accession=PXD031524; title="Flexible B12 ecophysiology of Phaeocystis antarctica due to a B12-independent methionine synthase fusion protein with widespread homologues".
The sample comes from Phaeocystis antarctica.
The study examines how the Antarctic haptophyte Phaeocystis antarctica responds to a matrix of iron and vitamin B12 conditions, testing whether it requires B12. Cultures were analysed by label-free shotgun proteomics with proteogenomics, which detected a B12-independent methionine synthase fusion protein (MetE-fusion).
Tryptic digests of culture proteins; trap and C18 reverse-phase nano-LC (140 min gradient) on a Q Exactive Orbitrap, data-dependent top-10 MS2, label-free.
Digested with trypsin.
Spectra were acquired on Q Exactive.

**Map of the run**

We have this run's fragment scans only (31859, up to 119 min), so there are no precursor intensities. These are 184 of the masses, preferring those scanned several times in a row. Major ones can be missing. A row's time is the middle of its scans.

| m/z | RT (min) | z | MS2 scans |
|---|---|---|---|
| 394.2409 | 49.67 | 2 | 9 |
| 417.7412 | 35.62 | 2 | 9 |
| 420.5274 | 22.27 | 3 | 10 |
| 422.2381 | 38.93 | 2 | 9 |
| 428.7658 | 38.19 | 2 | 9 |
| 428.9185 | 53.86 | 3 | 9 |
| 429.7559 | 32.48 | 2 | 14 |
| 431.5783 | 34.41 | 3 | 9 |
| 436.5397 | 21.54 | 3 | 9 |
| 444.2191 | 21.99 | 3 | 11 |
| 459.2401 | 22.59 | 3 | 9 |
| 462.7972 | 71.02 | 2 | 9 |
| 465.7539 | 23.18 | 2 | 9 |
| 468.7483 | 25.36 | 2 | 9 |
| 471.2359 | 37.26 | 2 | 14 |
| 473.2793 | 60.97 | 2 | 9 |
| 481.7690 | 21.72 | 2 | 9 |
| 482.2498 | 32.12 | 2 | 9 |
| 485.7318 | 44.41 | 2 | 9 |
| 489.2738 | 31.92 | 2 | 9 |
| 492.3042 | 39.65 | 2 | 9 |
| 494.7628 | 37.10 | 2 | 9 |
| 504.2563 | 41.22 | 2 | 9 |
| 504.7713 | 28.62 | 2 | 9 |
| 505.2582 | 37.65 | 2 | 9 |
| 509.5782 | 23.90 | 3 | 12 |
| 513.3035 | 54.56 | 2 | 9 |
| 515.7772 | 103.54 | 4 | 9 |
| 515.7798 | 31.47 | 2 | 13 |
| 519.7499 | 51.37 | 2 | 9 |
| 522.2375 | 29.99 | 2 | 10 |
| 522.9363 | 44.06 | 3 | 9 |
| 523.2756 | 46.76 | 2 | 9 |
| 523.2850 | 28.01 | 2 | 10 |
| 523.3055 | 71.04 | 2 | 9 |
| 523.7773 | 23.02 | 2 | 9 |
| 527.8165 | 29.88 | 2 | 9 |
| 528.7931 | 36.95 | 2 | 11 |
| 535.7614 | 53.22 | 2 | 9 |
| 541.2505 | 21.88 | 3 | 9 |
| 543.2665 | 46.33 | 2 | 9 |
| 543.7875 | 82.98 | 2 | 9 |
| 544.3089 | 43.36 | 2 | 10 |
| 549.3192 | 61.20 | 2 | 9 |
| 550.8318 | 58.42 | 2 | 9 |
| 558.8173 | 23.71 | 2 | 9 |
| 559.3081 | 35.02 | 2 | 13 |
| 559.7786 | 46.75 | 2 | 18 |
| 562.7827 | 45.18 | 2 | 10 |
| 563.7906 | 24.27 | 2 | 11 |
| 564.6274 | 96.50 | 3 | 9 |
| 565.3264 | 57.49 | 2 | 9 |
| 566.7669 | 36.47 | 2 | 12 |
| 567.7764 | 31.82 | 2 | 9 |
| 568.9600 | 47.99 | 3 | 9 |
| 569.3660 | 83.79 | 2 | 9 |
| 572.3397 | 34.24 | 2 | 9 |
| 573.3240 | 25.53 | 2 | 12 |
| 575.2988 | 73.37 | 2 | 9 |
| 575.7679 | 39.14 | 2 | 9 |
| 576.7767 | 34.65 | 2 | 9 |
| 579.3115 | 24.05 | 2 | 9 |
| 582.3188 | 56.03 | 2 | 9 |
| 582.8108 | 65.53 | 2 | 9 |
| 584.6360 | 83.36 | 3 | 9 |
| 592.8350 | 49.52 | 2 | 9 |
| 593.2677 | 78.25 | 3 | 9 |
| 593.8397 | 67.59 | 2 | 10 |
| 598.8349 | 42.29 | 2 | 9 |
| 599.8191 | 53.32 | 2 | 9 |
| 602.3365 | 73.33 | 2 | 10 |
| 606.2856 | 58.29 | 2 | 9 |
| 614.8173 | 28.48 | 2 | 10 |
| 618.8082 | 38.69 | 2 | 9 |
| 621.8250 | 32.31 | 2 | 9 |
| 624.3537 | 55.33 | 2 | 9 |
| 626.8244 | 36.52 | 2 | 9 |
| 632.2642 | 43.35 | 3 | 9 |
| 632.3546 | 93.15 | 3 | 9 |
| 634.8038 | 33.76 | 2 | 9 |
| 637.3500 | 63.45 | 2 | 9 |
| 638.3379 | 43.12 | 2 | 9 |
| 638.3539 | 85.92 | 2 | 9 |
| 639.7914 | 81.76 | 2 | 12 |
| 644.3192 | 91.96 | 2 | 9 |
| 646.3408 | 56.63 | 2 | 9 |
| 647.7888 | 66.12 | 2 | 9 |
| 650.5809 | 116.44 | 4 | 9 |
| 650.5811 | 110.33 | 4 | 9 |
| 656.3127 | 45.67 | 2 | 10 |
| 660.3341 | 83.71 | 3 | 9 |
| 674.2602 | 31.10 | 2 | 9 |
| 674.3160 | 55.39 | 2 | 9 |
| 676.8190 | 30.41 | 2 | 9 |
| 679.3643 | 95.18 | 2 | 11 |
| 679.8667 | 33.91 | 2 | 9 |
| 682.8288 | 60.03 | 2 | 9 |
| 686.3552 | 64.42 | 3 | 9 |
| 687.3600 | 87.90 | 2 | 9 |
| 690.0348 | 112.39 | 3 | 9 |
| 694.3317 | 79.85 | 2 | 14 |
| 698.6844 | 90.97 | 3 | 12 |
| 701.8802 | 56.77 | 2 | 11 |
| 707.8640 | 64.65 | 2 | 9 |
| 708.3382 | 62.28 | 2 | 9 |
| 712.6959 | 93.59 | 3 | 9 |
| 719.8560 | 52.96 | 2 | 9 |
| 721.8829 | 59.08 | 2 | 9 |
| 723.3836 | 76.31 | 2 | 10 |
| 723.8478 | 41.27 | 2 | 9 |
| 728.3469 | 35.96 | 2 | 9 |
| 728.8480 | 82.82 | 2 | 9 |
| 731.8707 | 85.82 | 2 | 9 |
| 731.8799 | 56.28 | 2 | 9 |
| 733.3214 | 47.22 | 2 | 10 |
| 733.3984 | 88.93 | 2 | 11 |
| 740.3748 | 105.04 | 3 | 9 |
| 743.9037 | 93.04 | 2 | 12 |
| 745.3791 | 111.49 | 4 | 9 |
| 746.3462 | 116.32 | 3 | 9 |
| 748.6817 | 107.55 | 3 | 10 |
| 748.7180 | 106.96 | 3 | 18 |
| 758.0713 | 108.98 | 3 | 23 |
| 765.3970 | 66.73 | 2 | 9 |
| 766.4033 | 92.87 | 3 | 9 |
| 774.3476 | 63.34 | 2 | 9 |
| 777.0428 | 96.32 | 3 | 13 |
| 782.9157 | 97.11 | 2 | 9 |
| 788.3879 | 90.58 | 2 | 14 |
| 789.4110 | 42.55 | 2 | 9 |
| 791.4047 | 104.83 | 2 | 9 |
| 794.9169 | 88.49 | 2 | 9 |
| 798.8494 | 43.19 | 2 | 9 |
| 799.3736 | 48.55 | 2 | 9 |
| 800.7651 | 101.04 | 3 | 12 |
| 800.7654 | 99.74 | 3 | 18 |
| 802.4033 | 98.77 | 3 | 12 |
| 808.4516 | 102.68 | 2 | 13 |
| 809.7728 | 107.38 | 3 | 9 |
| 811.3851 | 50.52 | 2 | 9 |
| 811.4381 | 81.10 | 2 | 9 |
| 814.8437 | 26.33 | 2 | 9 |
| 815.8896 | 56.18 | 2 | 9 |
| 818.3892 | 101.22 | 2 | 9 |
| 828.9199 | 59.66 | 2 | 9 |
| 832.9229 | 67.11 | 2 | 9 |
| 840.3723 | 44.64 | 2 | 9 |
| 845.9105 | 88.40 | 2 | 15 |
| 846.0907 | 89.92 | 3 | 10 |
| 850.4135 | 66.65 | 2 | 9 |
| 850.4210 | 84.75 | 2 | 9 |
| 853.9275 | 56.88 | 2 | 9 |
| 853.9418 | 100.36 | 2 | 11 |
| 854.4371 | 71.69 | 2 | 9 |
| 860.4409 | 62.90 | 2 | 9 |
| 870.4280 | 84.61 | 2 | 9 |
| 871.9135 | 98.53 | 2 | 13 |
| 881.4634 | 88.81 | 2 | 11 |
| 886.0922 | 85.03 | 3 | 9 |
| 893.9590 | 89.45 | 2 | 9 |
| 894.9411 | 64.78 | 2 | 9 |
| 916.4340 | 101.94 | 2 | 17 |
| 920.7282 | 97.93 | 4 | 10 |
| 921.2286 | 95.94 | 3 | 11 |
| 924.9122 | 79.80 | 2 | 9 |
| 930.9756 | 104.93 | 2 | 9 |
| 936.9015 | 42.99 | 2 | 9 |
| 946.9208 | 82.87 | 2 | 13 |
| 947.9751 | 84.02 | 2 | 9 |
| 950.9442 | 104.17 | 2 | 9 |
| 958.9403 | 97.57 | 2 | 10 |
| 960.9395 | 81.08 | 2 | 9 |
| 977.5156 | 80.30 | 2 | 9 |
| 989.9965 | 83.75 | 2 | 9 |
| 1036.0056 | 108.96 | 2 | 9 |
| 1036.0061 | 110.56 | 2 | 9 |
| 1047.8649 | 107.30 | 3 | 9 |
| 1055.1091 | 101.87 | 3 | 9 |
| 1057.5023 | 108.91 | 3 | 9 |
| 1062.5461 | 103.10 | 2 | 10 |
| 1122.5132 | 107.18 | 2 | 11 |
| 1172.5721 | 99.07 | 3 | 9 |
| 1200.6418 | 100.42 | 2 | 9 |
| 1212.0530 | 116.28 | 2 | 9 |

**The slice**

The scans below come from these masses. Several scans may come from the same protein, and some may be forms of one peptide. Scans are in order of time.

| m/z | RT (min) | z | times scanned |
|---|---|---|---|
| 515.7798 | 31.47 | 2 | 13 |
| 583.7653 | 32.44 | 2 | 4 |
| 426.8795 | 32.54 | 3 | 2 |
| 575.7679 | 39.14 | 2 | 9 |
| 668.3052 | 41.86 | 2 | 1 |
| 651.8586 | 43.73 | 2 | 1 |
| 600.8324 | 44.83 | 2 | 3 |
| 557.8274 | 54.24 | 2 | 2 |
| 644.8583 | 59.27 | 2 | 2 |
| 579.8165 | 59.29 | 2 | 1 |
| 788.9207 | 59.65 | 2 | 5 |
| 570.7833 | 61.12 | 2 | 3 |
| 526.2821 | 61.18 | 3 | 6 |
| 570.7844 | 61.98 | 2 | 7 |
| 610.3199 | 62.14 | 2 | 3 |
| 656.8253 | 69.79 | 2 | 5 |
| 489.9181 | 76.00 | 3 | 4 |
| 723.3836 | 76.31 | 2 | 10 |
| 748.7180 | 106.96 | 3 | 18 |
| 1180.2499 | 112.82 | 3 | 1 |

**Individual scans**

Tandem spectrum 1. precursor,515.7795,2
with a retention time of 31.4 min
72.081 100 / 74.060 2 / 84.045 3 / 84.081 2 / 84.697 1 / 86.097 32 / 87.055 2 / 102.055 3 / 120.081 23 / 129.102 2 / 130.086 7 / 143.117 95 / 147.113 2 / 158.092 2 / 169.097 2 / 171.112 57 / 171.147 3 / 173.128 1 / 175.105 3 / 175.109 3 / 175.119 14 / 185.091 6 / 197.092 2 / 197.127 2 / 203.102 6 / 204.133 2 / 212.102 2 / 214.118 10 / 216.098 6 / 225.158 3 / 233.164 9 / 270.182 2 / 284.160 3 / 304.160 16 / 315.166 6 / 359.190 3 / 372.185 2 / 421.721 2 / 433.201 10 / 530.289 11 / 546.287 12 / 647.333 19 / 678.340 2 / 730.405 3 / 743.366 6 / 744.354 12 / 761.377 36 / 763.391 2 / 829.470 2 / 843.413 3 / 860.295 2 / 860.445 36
Plausible peptides: {"AVVNTLEER": "high, 99%"}
Source protein: ATP synthase subunit alpha (atpA, G9FIC2)
Peak assignments: V immonium (72.081) | a2 (143.117) | b2 (171.112) | y6 (761.377) | y7 (860.445) | L/I immonium (86.097) | y5 (647.333) | y2 (304.160) | y1 (175.119) | y4 (546.287) | y6-NH3 (744.354) | y3 (433.201) | internal-VN (214.118) | internal-NT (216.098) | y6-H2O (743.366) | y5-H2O++ (315.166) | E-H2O immonium (84.045) | E immonium (102.055) | y7-NH3 (843.413) | y6-H2O++ (372.185) | y7-H2O++ (421.721) | b3 (270.182) | y1-NH3 (158.092) | N immonium (87.055) | T immonium (74.060)

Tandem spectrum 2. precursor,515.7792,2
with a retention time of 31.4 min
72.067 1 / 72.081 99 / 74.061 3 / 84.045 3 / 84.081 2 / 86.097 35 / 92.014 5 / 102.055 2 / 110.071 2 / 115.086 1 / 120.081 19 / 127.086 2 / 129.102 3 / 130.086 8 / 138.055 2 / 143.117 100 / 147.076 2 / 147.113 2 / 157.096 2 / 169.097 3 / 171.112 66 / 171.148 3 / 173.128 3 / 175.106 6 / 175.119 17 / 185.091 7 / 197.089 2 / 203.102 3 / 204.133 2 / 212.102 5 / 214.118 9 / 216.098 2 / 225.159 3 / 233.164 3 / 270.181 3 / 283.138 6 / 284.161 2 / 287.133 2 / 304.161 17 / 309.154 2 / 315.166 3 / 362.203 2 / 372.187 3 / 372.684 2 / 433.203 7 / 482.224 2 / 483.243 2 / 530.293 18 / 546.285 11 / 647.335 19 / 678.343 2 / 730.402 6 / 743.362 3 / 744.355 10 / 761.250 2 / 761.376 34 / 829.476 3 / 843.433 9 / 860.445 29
The same precursor as scan 1 and at about the same time. Recurring here: scan 1's b3, y1, y2, y3, y4, y5, y6 and y7.
Plausible peptides: {"AVVNTLEER": "high, 99%"}
Source protein: ATP synthase subunit alpha (atpA, G9FIC2)
Peak assignments: a2 (143.117) | V immonium (72.081) | b2 (171.112) | L/I immonium (86.097) | y6 (761.376) | y7 (860.445) | y5 (647.335) | y1 (175.119) | y2 (304.161) | y4 (546.285) | y6-NH3 (744.355) | internal-VN (214.118) | y3 (433.203) | y6-H2O (743.362) | y5-H2O++ (315.166) | E-H2O immonium (84.045) | T immonium (74.061) | y6-H2O++ (372.187) | b3 (270.181) | E immonium (102.055) | internal-NT (216.098) | y2-NH3 (287.133)

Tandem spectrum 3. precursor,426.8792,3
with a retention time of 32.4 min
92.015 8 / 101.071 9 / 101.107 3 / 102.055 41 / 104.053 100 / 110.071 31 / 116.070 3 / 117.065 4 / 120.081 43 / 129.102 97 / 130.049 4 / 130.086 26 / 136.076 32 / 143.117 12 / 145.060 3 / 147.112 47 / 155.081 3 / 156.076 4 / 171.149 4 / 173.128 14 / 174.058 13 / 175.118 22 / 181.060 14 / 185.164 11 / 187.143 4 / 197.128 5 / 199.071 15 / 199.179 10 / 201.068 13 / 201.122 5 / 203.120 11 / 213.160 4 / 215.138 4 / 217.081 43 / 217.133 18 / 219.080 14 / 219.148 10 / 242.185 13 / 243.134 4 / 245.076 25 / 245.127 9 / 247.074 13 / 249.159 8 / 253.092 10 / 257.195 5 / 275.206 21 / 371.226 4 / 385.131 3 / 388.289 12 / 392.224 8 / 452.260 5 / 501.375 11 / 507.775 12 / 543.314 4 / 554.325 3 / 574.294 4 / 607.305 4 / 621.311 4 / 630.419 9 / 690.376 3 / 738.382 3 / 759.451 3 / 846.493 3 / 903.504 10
Plausible peptides: {"MDEGSEELLKK": "high, 99%"}
Source protein: ATP synthase subunit alpha (atpA, G9FIC2)
Peak assignments: M immonium (104.053) | y1-H2O (129.102) | y1 (147.112) | E immonium (102.055) | y1-NH3 (130.086) | y2 (275.206) | a2 (219.080) | b2 (247.074) | y9-H2O++ (507.775) | y3 (388.289) | y4 (501.375) | y8 (903.504) | y5 (630.419) | y8++ (452.260) | y2-H2O (257.195) | y10++ (574.294) | y6-H2O++ (371.226) | K immonium (101.107) | y6 (759.451) | y7 (846.493)

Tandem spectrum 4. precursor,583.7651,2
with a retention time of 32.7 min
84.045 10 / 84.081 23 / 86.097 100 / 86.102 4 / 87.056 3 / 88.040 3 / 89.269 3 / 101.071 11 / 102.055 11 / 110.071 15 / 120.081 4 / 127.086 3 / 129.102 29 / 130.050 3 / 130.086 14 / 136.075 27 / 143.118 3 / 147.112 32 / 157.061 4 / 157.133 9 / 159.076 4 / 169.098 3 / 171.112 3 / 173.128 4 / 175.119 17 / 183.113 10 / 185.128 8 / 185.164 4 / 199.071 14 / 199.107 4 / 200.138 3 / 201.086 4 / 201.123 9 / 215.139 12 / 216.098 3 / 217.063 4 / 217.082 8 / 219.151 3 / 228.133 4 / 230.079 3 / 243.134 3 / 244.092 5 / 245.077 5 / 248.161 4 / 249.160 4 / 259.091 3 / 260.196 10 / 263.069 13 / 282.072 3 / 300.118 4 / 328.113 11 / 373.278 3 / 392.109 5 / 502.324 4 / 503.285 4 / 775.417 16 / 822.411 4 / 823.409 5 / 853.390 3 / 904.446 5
Plausible peptides: {"M(+15.99)DEGSEELLK": "high, 99%"}
Source protein: ATP synthase subunit alpha (atpA, G9FIC2)
Peak assignments: L/I immonium (86.097) | y1 (147.112) | y1-H2O (129.102) | K-NH3 immonium (84.081) | y7 (775.417) | b2-CH4SO (199.071) | y1-NH3 (130.086) | b2 (263.069) | E immonium (102.055) | b3-CH4SO (328.113) | E-H2O immonium (84.045) | y2 (260.196) | y8 (904.446) | b3 (392.109) | y4 (502.324) | y3 (373.278) | D immonium (88.040)

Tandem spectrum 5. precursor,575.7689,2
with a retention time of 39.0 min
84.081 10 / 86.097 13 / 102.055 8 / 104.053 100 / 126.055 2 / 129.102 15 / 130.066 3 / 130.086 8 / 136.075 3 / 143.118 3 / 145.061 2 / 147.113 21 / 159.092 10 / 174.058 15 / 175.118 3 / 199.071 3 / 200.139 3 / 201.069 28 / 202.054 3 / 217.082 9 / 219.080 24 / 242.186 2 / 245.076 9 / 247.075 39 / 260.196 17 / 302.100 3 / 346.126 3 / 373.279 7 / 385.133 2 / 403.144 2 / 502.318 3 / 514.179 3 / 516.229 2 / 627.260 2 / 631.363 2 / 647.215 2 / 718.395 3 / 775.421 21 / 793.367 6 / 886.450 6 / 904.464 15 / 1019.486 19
Compared with scan 4, the neutral mass is about 15.99 Da lighter. Shared peaks include that scan's y1, y2, y3, y4, y7 and y8. Shifted by that mass: scan 4's b2 to 247.075.
Plausible peptides: {"MDEGSEELLK": "high, 99%"}
Source protein: ATP synthase subunit alpha (atpA, G9FIC2)
Peak assignments: M immonium (104.053) | b2 (247.075) | a2 (219.080) | y7 (775.421) | y1 (147.113) | y9 (1019.486) | y2 (260.196) | y1-H2O (129.102) | y8 (904.464) | L/I immonium (86.097) | K-NH3 immonium (84.081) | internal-DE (245.076) | internal-SE (217.082) | y1-NH3 (130.086) | E immonium (102.055) | y3 (373.279) | y8-H2O (886.450) | internal-DEG (302.100) | internal-SE-H2O (199.071) | y6 (718.395) | y4 (502.318) | internal-SEE (346.126) | internal-GS (145.061) | internal-EGSE (403.144) | y5 (631.363) | y2-H2O (242.186)

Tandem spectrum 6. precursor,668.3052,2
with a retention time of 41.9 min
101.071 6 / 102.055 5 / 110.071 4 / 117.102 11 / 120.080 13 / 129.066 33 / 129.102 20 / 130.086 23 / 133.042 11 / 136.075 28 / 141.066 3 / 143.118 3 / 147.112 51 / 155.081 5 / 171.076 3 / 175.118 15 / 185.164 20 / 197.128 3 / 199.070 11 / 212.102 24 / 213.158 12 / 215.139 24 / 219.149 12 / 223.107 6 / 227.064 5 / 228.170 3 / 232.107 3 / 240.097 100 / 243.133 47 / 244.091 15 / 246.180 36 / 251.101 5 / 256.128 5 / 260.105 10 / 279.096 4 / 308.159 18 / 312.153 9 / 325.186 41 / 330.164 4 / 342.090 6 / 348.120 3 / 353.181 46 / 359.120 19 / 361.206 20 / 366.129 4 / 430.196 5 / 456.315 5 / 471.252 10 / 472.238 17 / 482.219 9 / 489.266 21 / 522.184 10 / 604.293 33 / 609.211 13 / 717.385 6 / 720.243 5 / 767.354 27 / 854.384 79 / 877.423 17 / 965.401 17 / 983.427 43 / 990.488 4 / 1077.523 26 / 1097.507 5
Plausible peptides: {"(-17.03)-QQIESYDQDVK": "high, 99%"}
Source protein: ATP synthase subunit alpha (atpA, G9FIC2)
Peak assignments: b2 (240.097) | y7 (854.384) | y1 (147.112) | internal-IE (243.133) | b3 (353.181) | y8 (983.427) | a3 (325.186) | y2 (246.180) | y5 (604.293) | Y immonium (136.075) | y6 (767.354) | internal-IE-CO (215.139) | a2 (212.102) | y1-NH3 (130.086) | y4 (489.266) | y1-H2O (129.102) | y3 (361.206) | internal-DQD (359.120) | y4-NH3 (472.238) | internal-DQ (244.091) | y4-H2O (471.252) | internal-YDQD (522.184) | internal-IES-H2O (312.153) | b4 (482.219) | Q immonium (101.071) | internal-SY-CO (223.107) | internal-SY (251.101) | E immonium (102.055) | internal-IES (330.164) | internal-YD (279.096) | internal-SYD (366.129) | internal-SYD-H2O (348.120) | y2-H2O (228.170)

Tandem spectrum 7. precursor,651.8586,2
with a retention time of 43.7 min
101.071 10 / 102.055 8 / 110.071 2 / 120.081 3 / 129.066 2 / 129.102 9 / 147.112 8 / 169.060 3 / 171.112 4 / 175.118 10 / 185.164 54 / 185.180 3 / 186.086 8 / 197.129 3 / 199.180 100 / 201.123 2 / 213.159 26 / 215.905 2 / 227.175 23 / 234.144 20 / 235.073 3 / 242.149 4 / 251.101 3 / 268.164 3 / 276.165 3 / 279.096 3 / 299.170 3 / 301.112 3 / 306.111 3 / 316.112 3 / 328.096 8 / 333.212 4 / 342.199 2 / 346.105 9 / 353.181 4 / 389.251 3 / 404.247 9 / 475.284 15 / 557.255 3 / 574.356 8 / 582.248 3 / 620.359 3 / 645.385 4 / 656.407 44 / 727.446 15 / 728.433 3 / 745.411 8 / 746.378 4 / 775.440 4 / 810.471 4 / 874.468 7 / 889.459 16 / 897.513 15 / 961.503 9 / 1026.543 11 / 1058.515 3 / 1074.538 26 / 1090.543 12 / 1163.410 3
Plausible peptides: {"LVESM(+15.99)APGIITR": "high, 99%"}
Source protein: ATP synthase subunit alpha (atpA, G9FIC2)
Peak assignments: a2 (185.164) | y6 (656.407) | b2 (213.159) | y7 (727.446) | y9-CH4SO (897.513) | y10 (1090.543) | y1 (175.118) | y9 (961.503) | E immonium (102.055) | y8 (874.468) | y3 (389.251) | internal-PGI (268.164) | internal-SM(+15.99)A (306.111) | y2 (276.165) | b3 (342.199)
Likely co-fragmented peptide: IIGQDEAVAAVSK (2+), giving y1 (147.112) | b2 (227.175) | y2 (234.144) | y3 (333.212) | y4 (404.247) | y5 (475.284) | y6 (574.356) | y7 (645.385) | y9 (889.459) | y11 (1074.538)

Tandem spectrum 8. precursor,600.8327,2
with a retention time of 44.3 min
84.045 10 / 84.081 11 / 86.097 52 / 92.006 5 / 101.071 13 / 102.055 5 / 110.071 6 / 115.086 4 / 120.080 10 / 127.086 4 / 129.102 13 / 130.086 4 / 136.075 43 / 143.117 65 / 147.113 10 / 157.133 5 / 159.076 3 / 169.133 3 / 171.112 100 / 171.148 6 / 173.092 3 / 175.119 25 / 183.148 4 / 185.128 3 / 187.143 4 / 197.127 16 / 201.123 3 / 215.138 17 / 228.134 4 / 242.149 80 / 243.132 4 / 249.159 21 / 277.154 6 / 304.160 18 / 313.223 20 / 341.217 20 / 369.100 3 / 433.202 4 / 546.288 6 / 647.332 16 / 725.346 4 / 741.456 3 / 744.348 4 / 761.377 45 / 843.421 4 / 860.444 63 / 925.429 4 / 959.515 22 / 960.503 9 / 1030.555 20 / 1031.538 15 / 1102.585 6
Compared with scan 1, the neutral mass is about 170.11 Da heavier. Shared peaks include that scan's y1, y2, y3, y4, y5, y6 and y7. Shifted by that mass: scan 1's b2 to 341.217 (b4 here).
Plausible peptides: {"VAAVVNTLEER": "high, 99%"}
Source protein: ATP synthase subunit alpha (atpA, G9FIC2)
Peak assignments: b2 (171.112) | b3 (242.149) | a2 (143.117) | y7 (860.444) | L/I immonium (86.097) | y6 (761.377) | y1 (175.119) | y8 (959.515) | y9 (1030.555) | a4 (313.223) | b4 (341.217) | y2 (304.160) | internal-TL (215.138) | y5 (647.332) | internal-TL-H2O (197.127) | E-H2O immonium (84.045) | y4 (546.288) | E immonium (102.055) | y7-NH3 (843.421) | y3 (433.202) | internal-TL-CO (187.143) | internal-LE (243.132) | y6-NH3 (744.348)

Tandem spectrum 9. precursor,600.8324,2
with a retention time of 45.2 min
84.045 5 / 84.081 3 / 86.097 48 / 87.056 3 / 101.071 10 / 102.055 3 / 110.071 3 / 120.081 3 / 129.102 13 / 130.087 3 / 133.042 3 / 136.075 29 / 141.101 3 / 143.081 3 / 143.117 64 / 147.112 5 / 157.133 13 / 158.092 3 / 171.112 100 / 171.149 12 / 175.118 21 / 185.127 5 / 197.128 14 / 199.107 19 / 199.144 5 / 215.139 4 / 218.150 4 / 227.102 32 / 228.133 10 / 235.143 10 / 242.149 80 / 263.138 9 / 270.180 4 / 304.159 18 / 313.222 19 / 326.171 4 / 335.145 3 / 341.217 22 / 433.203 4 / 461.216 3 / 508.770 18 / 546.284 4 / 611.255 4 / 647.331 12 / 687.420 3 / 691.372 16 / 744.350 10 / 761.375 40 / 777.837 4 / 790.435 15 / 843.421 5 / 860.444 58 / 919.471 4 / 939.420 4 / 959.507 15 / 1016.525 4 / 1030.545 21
The same precursor as scan 8. Shared peaks include that scan's y2, y3, y4, y5, y6, y7, y8 and y9.
Plausible peptides: {"VAAVVNTLEER": "high, 99%"}
Source protein: ATP synthase subunit alpha (atpA, G9FIC2)
Peak assignments: b2 (171.112) | b3 (242.149) | a2 (143.117) | y7 (860.444) | L/I immonium (86.097) | y6 (761.375) | b4 (341.217) | y1 (175.118) | y9 (1030.545) | a4 (313.222) | y2 (304.159) | y8 (959.507) | internal-TL-H2O (197.128) | y5 (647.331) | internal-VV-CO (171.149) | y6-NH3 (744.350) | y7-NH3 (843.421) | E-H2O immonium (84.045) | internal-VV (199.144) | y3 (433.203) | y4 (546.284) | internal-AVV (270.180) | internal-TL (215.139) | N immonium (87.056) | internal-AA (143.081) | E immonium (102.055) | y1-NH3 (158.092)

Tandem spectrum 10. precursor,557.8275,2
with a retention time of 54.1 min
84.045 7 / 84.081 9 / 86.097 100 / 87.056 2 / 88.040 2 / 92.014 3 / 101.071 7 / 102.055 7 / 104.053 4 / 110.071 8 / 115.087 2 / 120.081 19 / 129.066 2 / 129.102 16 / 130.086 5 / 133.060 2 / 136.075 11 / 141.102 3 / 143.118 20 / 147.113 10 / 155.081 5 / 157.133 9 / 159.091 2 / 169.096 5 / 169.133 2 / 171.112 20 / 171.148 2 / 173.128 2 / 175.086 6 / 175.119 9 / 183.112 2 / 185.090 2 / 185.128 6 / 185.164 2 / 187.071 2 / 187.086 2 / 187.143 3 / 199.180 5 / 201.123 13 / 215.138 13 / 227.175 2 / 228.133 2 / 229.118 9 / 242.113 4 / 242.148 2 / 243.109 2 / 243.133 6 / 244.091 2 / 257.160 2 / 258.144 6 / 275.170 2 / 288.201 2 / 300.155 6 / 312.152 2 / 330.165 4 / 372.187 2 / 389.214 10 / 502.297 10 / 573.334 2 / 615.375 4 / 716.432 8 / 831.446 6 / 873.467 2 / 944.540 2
Plausible peptides: {"VAIDTIINQK": "high, 99%"}
Source protein: ATP synthase subunit alpha (atpA, G9FIC2)
Peak assignments: L/I immonium (86.097) | b2 (171.112) | a2 (143.118) | y1-H2O (129.102) | internal-ID-CO (201.123) | internal-TI (215.138) | y3 (389.214) | y1 (147.113) | y4 (502.297) | K-NH3 immonium (84.081) | internal-AI-CO (157.133) | internal-ID (229.118) | y6 (716.432) | Q-NH3 immonium (84.045) | Q immonium (101.071) | internal-AI (185.128) | internal-AID (300.155) | y2-NH3 (258.144) | y1-NH3 (130.086) | internal-II-CO (199.180) | y5 (615.375) | internal-IDT (330.165) | internal-TI-CO (187.143) | y3-NH3 (372.187) | internal-IDT-H2O (312.152) | internal-II (227.175) | y2 (275.170) | N immonium (87.056) | D immonium (88.040) | internal-NQ (243.109) | y8 (944.540) | internal-IN (228.133) | y2-H2O (257.160)

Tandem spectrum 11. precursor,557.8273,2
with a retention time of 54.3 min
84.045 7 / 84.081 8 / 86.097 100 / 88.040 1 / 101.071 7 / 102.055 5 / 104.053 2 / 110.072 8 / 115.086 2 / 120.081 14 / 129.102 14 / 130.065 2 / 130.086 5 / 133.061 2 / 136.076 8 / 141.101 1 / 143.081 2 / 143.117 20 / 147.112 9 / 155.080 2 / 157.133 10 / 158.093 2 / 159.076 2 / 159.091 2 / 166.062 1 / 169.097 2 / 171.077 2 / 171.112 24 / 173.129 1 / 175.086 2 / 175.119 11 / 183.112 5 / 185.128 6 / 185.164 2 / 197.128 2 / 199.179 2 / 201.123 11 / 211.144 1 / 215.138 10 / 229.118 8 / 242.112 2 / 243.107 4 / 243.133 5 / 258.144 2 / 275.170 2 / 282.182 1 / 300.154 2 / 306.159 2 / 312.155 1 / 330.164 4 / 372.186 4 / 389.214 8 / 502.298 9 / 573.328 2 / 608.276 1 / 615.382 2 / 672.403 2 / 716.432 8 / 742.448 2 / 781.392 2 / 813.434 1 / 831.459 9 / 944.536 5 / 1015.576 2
The same precursor as scan 10 and at about the same time. Recurring here: scan 10's b2, y1, y2, y3, y4, y5, y6 and y8.
Plausible peptides: {"VAIDTIINQK": "high, 99%"}
Source protein: ATP synthase subunit alpha (atpA, G9FIC2)
Peak assignments: L/I immonium (86.097) | b2 (171.112) | a2 (143.117) | y1-H2O (129.102) | internal-ID-CO (201.123) | internal-AI-CO (157.133) | internal-TI (215.138) | y7 (831.459) | y1 (147.112) | y4 (502.298) | K-NH3 immonium (84.081) | internal-ID (229.118) | y3 (389.214) | y6 (716.432) | Q immonium (101.071) | Q-NH3 immonium (84.045) | internal-AI (185.128) | y8 (944.536) | y1-NH3 (130.086) | y3-NH3 (372.186) | internal-IDT (330.164) | internal-NQ (243.107) | internal-TI-H2O (197.128) | internal-AID (300.154) | y2-NH3 (258.144) | y5 (615.382) | y9 (1015.576) | y2 (275.170) | y7-H2O (813.434) | D immonium (88.040) | internal-IDT-H2O (312.155)

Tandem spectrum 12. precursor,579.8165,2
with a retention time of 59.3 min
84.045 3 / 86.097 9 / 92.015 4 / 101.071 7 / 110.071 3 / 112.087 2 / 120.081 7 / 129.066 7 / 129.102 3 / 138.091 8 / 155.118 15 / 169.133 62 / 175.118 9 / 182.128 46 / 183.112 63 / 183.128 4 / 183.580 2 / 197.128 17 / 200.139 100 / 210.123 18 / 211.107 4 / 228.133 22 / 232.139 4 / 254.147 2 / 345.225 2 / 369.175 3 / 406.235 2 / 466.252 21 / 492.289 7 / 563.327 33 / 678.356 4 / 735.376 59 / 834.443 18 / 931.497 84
Plausible peptides: {"QVPVGDAFLGR": "high, 99%"}
Source protein: ATP synthase subunit alpha (atpA, G9FIC2)
Peak assignments: a2 (200.139) | y9 (931.497) | internal-VP-CO (169.133) | y7 (735.376) | y5 (563.327) | b2 (228.133) | y9++ (466.252) | y8 (834.443) | b2-H2O (210.123) | internal-VP (197.128) | y1 (175.118) | L/I immonium (86.097) | F immonium (120.081) | a1 (101.071) | y4 (492.289) | y2 (232.139) | y6 (678.356) | b2-NH3 (211.107) | internal-PVGD (369.175) | Q-NH3 immonium (84.045) | y3 (345.225) | internal-PVG (254.147) | R-NH3 immonium (112.087)

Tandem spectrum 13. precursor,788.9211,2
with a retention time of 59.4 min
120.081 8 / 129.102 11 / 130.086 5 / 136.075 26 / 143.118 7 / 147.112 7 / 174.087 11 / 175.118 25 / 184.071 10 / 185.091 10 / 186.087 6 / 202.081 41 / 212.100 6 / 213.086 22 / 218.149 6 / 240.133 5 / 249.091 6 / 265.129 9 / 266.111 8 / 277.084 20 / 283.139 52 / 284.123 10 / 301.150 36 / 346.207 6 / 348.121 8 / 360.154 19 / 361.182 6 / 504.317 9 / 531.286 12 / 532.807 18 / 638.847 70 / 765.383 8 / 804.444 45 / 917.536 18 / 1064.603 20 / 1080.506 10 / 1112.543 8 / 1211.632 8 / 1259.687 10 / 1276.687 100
Plausible peptides: {"NSVPDFISNVK(+14.02)NTK": "fairly high, 85%", "another sequence or form": "very low, 15%"}
Source protein: ATP synthase subunit alpha (atpA, G9FIC2)
Peak assignments: y11 (1276.687) | y11++ (638.847) | b3-H2O (283.139) | y7 (804.444) | b2 (202.081) | b3 (301.150) | internal-PD (213.086) | y9 (1064.603) | internal-PDF (360.154) | y9++ (532.807) | y8 (917.536) | a2 (174.087) | y1-H2O (129.102) | b2-H2O (184.071) | internal-PD-CO (185.091) | b3-NH3 (284.123) | y4 (504.317) | F immonium (120.081) | y1 (147.112) | y1-NH3 (130.086)

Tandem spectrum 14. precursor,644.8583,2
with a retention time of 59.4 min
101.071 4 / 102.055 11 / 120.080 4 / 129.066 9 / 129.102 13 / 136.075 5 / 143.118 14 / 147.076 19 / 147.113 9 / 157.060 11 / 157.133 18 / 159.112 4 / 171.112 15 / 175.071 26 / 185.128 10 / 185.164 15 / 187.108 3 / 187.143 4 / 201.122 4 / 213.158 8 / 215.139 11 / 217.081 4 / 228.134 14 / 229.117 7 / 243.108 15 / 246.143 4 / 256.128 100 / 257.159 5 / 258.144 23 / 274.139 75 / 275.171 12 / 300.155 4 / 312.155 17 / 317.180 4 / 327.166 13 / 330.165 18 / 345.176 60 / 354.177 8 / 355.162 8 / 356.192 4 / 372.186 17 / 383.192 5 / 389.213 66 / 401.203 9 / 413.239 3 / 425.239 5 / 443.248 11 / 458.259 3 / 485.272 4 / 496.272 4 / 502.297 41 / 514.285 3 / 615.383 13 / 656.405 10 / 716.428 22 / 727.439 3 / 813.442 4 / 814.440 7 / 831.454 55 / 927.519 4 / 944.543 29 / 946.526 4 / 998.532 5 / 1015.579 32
Against scan 10, this peptide measures about 174.06 Da heavier. Recurring here: scan 10's y1, y2, y3, y4, y5, y6 and y8. Moved by the same mass: scan 10's b2 to 345.176 (b4 here).
Plausible peptides: {"SSVAIDTIINQK": "high, 99%"}
Source protein: ATP synthase subunit alpha (atpA, G9FIC2)
Peak assignments: b3-H2O (256.128) | b3 (274.139) | y3 (389.213) | b4 (345.176) | y7 (831.454) | y4 (502.297) | y9 (1015.579) | y8 (944.543) | b2 (175.071) | y2-NH3 (258.144) | y6 (716.428) | a2 (147.076) | internal-AI-CO (157.133) | internal-IDT (330.165) | internal-IDT-H2O (312.155) | y3-NH3 (372.186) | internal-VA (171.112) | internal-NQ (243.108) | internal-IN (228.134) | internal-VA-CO (143.118) | b4-H2O (327.166) | y1-H2O (129.102) | y5 (615.383) | y2 (275.171) | b2-H2O (157.060) | internal-TI (215.139) | internal-IDTI (443.248) | internal-AI (185.128) | internal-AIDT (401.203) | y1 (147.113) | internal-ID (229.117) | y2-H2O (257.159) | y7-H2O (813.442) | a4 (317.180) | y4-NH3 (485.272) | internal-DT (217.081) | internal-AID (300.155) | Q immonium (101.071) | internal-ID-CO (201.122) | internal-TI-CO (187.143) | internal-INQ (356.192) | y8-NH3 (927.519) | internal-SV-CO (159.112) | a3 (246.143) | internal-SV (187.108) | b5 (458.259)

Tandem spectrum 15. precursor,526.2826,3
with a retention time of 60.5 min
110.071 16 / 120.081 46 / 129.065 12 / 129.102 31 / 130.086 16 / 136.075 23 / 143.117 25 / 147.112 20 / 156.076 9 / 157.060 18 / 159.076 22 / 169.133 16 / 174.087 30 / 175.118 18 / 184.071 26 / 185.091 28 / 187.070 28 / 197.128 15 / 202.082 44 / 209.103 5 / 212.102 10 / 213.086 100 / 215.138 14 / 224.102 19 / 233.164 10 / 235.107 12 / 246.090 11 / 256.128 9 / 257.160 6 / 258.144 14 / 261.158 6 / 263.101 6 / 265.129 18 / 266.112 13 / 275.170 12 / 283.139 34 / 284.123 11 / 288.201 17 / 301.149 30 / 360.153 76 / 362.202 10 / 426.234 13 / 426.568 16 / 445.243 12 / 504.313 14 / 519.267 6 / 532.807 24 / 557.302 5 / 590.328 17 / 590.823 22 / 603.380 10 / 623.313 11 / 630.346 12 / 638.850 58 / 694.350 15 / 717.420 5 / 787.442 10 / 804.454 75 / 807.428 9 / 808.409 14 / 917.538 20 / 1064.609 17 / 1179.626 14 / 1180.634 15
The same neutral mass as scan 13, in a different charge state. The peaks in common include that scan's b3, y1, y4, y7, y8, y9, y9++ and y11++.
Plausible peptides: {"NSVPDFISNVK(+14.02)NTK": "fairly high, 90%"}
Source protein: ATP synthase subunit alpha (atpA, G9FIC2)
Peak assignments: internal-PD (213.086) | internal-PDF (360.153) | y7 (804.454) | y11++ (638.850) | F immonium (120.081) | b2 (202.082) | b3-H2O (283.139) | y1-H2O (129.102) | b3 (301.149) | a2 (174.087) | internal-PD-CO (185.091) | b2-H2O (184.071) | y9++ (532.807) | y1 (147.112) | y8 (917.538) | y9 (1064.609) | y11+++ isotope (426.568) | internal-VP-CO (169.133) | y1-NH3 (130.086) | y10 isotope (1180.634) | internal-VP (197.128) | y4 (504.313) | y10 (1179.626) | y11+++ (426.234) | internal-DF-CO (235.107) | b3-NH3 (284.123) | internal-FI-CO (233.164) | y3 (362.202) | y5 (603.380) | internal-K(+14.02)N (257.160) | internal-DF (263.101) | internal-FI (261.158) | y6 (717.420)

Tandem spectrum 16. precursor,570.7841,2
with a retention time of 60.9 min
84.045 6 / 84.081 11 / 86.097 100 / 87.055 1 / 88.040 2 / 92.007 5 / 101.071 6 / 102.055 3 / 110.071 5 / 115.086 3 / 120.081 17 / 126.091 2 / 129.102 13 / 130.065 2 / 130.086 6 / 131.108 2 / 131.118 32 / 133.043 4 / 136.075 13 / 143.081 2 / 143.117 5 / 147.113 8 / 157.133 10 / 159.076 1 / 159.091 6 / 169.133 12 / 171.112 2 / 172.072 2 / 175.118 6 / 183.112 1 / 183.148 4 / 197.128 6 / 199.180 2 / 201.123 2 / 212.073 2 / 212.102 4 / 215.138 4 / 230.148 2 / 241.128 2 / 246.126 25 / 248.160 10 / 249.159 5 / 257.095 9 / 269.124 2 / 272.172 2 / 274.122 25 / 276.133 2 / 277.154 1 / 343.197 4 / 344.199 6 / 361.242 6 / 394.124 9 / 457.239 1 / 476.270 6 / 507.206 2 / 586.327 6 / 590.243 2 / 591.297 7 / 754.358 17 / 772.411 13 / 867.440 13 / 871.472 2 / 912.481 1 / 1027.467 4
Plausible peptides: {"LC(+57.02)IYDDLTK": "high, 99%"}
Source protein: ATP synthase subunit alpha (atpA, G9FIC2)
Peak assignments: L/I immonium (86.097) | b2 (274.122) | a2 (246.126) | y6 (754.358) | y7 (867.440) | y1-H2O (129.102) | Y immonium (136.075) | K-NH3 immonium (84.081) | y2 (248.160) | internal-YDD (394.124) | y1 (147.113) | y5 (591.297) | y4 (476.270) | y3 (361.242) | y1-NH3 (130.086) | internal-LT-H2O (197.128) | internal-IY-CO (249.159) | y8 (1027.467) | C(cam) immonium (133.043) | internal-LT (215.138) | internal-IYDD (507.206) | D immonium (88.040) | y2-H2O (230.148) | internal-IY (277.154)

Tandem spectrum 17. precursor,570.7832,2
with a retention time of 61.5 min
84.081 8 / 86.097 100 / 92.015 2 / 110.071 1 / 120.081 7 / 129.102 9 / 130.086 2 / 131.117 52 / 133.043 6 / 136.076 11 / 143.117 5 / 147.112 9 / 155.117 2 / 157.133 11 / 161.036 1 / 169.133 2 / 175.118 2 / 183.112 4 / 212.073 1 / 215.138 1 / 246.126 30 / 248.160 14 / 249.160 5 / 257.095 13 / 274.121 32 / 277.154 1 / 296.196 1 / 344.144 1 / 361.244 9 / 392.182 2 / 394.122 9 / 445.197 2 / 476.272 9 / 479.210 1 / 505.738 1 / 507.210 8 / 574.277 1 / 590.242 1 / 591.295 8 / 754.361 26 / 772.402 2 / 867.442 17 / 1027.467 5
The same precursor as scan 16. Recurring here: that scan's y1, y2, y3, y4, y5, y6, y7 and y8.
Plausible peptides: {"LC(+57.02)IYDDLTK": "high, 99%"}
Source protein: ATP synthase subunit alpha (atpA, G9FIC2)
Peak assignments: L/I immonium (86.097) | b2 (274.121) | a2 (246.126) | y6 (754.361) | y7 (867.442) | y2 (248.160) | Y immonium (136.076) | internal-YDD (394.122) | y1-H2O (129.102) | y4 (476.272) | y1 (147.112) | y3 (361.244) | y5 (591.295) | internal-IYDD (507.210) | K-NH3 immonium (84.081) | C(cam) immonium (133.043) | internal-IY-CO (249.160) | y8 (1027.467) | internal-IYD (392.182) | y1-NH3 (130.086) | internal-IY (277.154) | internal-DDL (344.144) | y5-NH3 (574.277) | internal-LT (215.138)

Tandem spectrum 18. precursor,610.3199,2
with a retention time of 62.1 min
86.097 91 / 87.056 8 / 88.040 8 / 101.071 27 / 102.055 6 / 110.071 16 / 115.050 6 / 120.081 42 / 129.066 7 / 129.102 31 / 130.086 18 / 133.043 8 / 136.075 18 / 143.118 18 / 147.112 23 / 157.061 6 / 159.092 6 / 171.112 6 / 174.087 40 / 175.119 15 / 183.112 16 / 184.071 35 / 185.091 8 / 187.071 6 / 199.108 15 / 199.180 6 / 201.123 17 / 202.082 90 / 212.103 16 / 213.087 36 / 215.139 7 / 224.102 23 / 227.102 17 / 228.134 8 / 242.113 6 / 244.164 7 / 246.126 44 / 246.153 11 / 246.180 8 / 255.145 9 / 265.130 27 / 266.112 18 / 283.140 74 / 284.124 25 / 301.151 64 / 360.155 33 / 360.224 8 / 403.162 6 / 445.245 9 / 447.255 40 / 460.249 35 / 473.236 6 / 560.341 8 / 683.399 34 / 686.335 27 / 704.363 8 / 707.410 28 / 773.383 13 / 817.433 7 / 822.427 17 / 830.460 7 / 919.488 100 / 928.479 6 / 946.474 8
Compared with scan 15, the neutral mass is about 357.20 Da lighter. Shared peaks include that scan's b2, b3 and y1. Moved by the same mass: scan 15's y5 to 246.180 (y2 here), y6 to 360.224 (y3 here), y7 to 447.255 (y4 here), y8 to 560.341 (y5 here), y9 to 707.410 (y6 here).
Plausible peptides: {"NSVPDFISNVK": "high, 99%"}
Source protein: ATP synthase subunit alpha (atpA, G9FIC2)
Peak assignments: y8 (919.488) | L/I immonium (86.097) | b2 (202.082) | b3-H2O (283.140) | b3 (301.151) | F immonium (120.081) | a2 (174.087) | y4 (447.255) | internal-PD (213.087) | b2-H2O (184.071) | y8++ (460.249) | internal-PDF (360.155) | y1-H2O (129.102) | y6 (707.410) | b3-NH3 (284.124) | y1 (147.112) | y1-NH3 (130.086) | y7 (822.427) | internal-IS (201.123) | internal-IS-H2O (183.112) | b7 (773.383) | a1 (87.056) | y2 (246.180) | internal-PD-CO (185.091) | y5 (560.341) | y3 (360.224) | D immonium (88.040) | internal-PDFI (473.236)

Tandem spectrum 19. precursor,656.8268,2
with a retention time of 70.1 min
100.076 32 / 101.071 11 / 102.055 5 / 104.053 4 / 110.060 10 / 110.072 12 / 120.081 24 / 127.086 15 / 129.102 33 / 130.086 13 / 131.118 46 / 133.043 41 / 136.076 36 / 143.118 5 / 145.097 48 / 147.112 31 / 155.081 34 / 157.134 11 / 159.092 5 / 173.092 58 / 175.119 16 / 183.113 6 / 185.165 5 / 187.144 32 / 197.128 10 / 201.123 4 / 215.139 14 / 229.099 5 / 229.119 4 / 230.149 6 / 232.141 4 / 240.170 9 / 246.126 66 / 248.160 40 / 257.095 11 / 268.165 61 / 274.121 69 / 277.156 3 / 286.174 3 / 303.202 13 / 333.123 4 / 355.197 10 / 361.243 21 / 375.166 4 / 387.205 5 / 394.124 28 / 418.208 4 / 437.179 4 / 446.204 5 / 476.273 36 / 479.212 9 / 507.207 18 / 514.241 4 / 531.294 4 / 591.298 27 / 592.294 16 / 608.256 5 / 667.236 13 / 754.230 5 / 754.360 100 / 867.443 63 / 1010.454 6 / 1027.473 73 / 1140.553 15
Compared with scan 16, this peptide measures about 172.09 Da heavier. The peaks in common include that scan's y1, y2, y3, y4, y5, y6, y7 and y8. Moved by the same mass: scan 16's b2 to 446.204 (b4 here).
Plausible peptides: {"ATLC(+57.02)IYDDLTK": "high, 99%"}
Source protein: ATP synthase subunit alpha (atpA, G9FIC2)
Peak assignments: y6 (754.360) | y8 (1027.473) | internal-LC(+57.02) (274.121) | internal-LC(+57.02)-CO (246.126) | y7 (867.443) | b3-H2O (268.165) | b2 (173.092) | a2 (145.097) | C(cam) immonium (133.043) | y2 (248.160) | y4 (476.273) | Y immonium (136.076) | b2-H2O (155.081) | y1-H2O (129.102) | internal-TL-CO (187.144) | y1 (147.112) | internal-YDD (394.124) | y5 (591.298) | y3 (361.243) | internal-IYDD (507.207) | y9 (1140.553) | internal-TL (215.139) | y1-NH3 (130.086) | internal-TL-H2O (197.128) | y2-H2O (230.149) | y8-NH3 (1010.454) | internal-LC(+57.02)I (387.205) | b4 (446.204) | internal-DL-CO (201.123) | internal-DL (229.119) | a4 (418.208) | internal-TLC(+57.02) (375.166) | y8++ (514.241) | b3 (286.174) | internal-IY (277.156)

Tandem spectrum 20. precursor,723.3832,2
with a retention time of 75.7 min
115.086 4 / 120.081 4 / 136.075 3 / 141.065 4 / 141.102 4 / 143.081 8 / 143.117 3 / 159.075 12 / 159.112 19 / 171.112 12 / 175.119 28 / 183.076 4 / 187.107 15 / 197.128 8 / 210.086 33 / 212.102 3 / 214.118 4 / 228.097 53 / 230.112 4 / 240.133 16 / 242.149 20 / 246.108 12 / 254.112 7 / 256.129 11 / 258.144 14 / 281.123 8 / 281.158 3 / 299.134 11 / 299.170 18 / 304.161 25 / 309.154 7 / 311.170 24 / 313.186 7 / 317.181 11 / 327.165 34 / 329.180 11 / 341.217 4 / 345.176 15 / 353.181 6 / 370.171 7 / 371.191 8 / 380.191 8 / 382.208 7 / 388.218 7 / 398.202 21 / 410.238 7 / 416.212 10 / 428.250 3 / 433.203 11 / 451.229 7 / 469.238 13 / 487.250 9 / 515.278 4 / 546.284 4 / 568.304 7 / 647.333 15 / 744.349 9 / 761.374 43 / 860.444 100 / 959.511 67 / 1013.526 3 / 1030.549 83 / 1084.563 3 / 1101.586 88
Against scan 8, this peptide measures about 245.10 Da heavier. Shared peaks include that scan's y2, y3, y4, y5, y6, y7, y8 and y9. Shifted by that mass: that scan's b2 to 416.212 (b5 here), b3 to 487.250 (b6 here).
Plausible peptides: {"ASSVAAVVNTLEER": "high, 99%"}
Source protein: ATP synthase subunit alpha (atpA, G9FIC2)
Peak assignments: y7 (860.444) | y10 (1101.586) | y9 (1030.549) | y8 (959.511) | b3-H2O (228.097) | y6 (761.374) | b4-H2O (327.165) | y1 (175.119) | y2 (304.161) | internal-NTL-H2O (311.170) | b5-H2O (398.202) | internal-VAA (242.149) | internal-SV-CO (159.112) | internal-SVA-H2O (240.133) | internal-SV (187.107) | b4 (345.176) | y5 (647.333) | internal-SVA (258.144) | b6-H2O (469.238) | internal-VA (171.112) | b2 (159.075) | b3 (246.108) | y3 (433.203) | internal-NTL (329.180) | a4 (317.181) | b5 (416.212) | y6-NH3 (744.349) | b6 (487.250) | internal-AA (143.081) | internal-VVN (313.186) | b7-H2O (568.304) | a5 (388.218) | internal-VN (214.118) | y4 (546.284) | b2-H2O (141.065) | internal-VAAV (341.217) | internal-AA-CO (115.086) | y9-NH3 (1013.526) | internal-VNTL (428.250) | internal-VA-CO (143.117) | y10-NH3 (1084.563)

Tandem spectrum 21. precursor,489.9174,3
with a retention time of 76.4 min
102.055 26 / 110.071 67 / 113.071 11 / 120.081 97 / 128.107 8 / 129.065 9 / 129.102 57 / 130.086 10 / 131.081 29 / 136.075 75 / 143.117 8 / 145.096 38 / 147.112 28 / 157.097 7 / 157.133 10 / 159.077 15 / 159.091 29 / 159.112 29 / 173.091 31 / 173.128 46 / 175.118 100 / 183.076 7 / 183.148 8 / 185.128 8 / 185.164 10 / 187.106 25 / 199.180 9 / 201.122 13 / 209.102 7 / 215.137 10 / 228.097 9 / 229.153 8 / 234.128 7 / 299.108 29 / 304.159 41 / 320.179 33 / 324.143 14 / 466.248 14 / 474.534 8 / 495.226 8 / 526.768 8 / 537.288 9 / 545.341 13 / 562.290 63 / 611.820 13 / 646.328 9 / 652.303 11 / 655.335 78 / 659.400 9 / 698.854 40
Against scan 20, this peptide measures about 21.98 Da heavier. Shared peaks include scan 20's b2, y1 and y2.
Plausible peptides: {"ASSVAAVVNTLEER, carrying a sodium ion in place of a proton (+21.982 Da) at an undetermined site": "fairly high, 90%"}
Source protein: ATP synthase subunit alpha (atpA, G9FIC2)
Peak assignments: y1 (175.118) | y12++ (655.335) | y10++ (562.290) | y2 (304.159) | y13++ (698.854) | a2 (131.081) | E immonium (102.055) | b2 (159.077) | y11++ (611.820) | y5-NH3 (652.303) | y12-H2O++ (646.328) | y3++ (228.097) | y9++ (526.768)

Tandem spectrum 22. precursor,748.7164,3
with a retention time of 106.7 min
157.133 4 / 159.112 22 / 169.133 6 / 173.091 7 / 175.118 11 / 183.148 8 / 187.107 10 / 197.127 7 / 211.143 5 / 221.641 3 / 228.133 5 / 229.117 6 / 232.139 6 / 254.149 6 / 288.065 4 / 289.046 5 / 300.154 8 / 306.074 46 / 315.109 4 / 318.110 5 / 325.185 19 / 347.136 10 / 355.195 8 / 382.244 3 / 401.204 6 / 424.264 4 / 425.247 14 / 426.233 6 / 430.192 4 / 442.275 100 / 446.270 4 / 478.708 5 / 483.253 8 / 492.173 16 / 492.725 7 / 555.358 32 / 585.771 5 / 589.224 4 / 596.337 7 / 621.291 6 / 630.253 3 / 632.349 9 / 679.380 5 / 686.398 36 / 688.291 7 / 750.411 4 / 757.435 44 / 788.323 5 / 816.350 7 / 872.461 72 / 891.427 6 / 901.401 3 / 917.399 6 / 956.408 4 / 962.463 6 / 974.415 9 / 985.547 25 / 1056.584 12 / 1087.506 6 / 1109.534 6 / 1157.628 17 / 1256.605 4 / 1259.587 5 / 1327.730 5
Plausible peptides: {"SVC(+57.02)EP(+15.99)VQTGITAIDAMIPIGR": "high, 99%"}
Source protein: ATP synthase subunit alpha (atpA, G9FIC2)
Peak assignments: y4 (442.275) | y8 (872.461) | y7 (757.435) | y6 (686.398) | y5 (555.358) | y9 (985.547) | a2 (159.112) | y11 (1157.628) | y4-NH3 (425.247) | y10 (1056.584) | y1 (175.118) | b2 (187.107) | b3 (347.136) | b9 (974.415) | internal-AID (300.154) | internal-IP-CO (183.148) | b7 (816.350) | b6 (688.291) | internal-TA (173.091) | y2 (232.139) | b8 (917.399) | internal-ID (229.117) | b10 (1087.506) | internal-DAM (318.110) | internal-IP (211.143) | internal-VQ (228.133) | b12 (1259.587) | y13 (1327.730) | b5 (589.224) | b9-H2O (956.408) | y4-H2O (424.264) | y4++ (221.641)

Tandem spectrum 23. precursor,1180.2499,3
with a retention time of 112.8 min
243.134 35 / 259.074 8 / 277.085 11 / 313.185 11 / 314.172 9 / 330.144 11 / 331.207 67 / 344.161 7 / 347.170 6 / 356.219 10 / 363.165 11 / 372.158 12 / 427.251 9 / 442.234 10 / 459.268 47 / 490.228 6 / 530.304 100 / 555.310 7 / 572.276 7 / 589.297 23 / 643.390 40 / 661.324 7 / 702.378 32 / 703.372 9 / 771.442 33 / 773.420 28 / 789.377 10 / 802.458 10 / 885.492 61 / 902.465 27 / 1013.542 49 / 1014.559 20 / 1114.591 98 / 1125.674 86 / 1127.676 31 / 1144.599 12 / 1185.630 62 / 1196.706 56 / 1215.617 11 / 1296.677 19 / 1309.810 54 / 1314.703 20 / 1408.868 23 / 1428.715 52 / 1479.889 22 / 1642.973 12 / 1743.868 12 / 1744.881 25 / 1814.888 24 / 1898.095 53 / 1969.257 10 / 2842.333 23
Plausible peptides: {"LELAQFAELEAFSQFASDLDQATQNQLAQGVR": "high, 99%"}
Source protein: ATP synthase subunit alpha (atpA, G9FIC2)
Peak assignments: y5 (530.304) | y10 (1114.591) | y3 (331.207) | y11 (1185.630) | y8 (885.492) | y13 (1428.715) | y9 (1013.542) | y4 (459.268) | y6 (643.390) | b2 (243.134) | y7 (771.442) | b6 (702.378) | b7 (773.420) | b8 (902.465) | y17 (1814.888) | y12-NH3 (1296.677) | b10 (1144.599) | y16 (1743.868) | internal-FSQ (363.165) | internal-LAQ (313.185) | b11 (1215.617) | b3 (356.219) | y4-NH3 (442.234) | internal-ELA (314.172) | b4 (427.251) | b5 (555.310) | internal-AQF (347.170)

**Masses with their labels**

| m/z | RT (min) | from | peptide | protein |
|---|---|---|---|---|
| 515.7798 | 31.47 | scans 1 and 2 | AVVNTLEER | atpA |
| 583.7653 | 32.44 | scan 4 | M(+15.99)DEGSEELLK | atpA |
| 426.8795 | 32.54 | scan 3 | MDEGSEELLKK | atpA |
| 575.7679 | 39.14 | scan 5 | MDEGSEELLK | atpA |
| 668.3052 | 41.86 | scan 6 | (-17.03)-QQIESYDQDVK | atpA |
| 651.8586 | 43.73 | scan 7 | LVESM(+15.99)APGIITR | atpA |
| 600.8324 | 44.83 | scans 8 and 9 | VAAVVNTLEER | atpA |
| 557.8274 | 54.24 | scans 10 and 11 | VAIDTIINQK | atpA |
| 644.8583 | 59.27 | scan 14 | SSVAIDTIINQK | atpA |
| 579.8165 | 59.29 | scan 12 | QVPVGDAFLGR | atpA |
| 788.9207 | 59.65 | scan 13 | NSVPDFISNVK(+14.02)NTK | atpA |
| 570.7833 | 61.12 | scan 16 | LC(+57.02)IYDDLTK | atpA |
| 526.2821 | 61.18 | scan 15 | NSVPDFISNVK(+14.02)NTK | atpA |
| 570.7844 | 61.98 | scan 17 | LC(+57.02)IYDDLTK | atpA |
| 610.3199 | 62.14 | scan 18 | NSVPDFISNVK | atpA |
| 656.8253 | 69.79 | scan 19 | ATLC(+57.02)IYDDLTK | atpA |
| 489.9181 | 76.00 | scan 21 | ASSVAAVVNTLEER plus a sodium ion in place of a proton (+21.982 Da), site not determined | atpA |
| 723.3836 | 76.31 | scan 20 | ASSVAAVVNTLEER | atpA |
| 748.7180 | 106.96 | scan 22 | SVC(+57.02)EP(+15.99)VQTGITAIDAMIPIGR | atpA |
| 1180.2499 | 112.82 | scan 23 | LELAQFAELEAFSQFASDLDQATQNQLAQGVR | atpA |

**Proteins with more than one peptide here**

- Scans 1, 2, 3, 4, 5, 6, 7, 8, 9, 10, 11, 12, 13, 14, 15, 16, 17, 18, 19, 20, 21, 22 and 23: 16 peptides of ATP synthase subunit alpha (atpA, G9FIC2). These scans cover residues 15-25, 97-107, 129-140, 142-162, 177-188, 203-216, 256-266, 385-416, 467-480 and 482-492 of its 501 residues.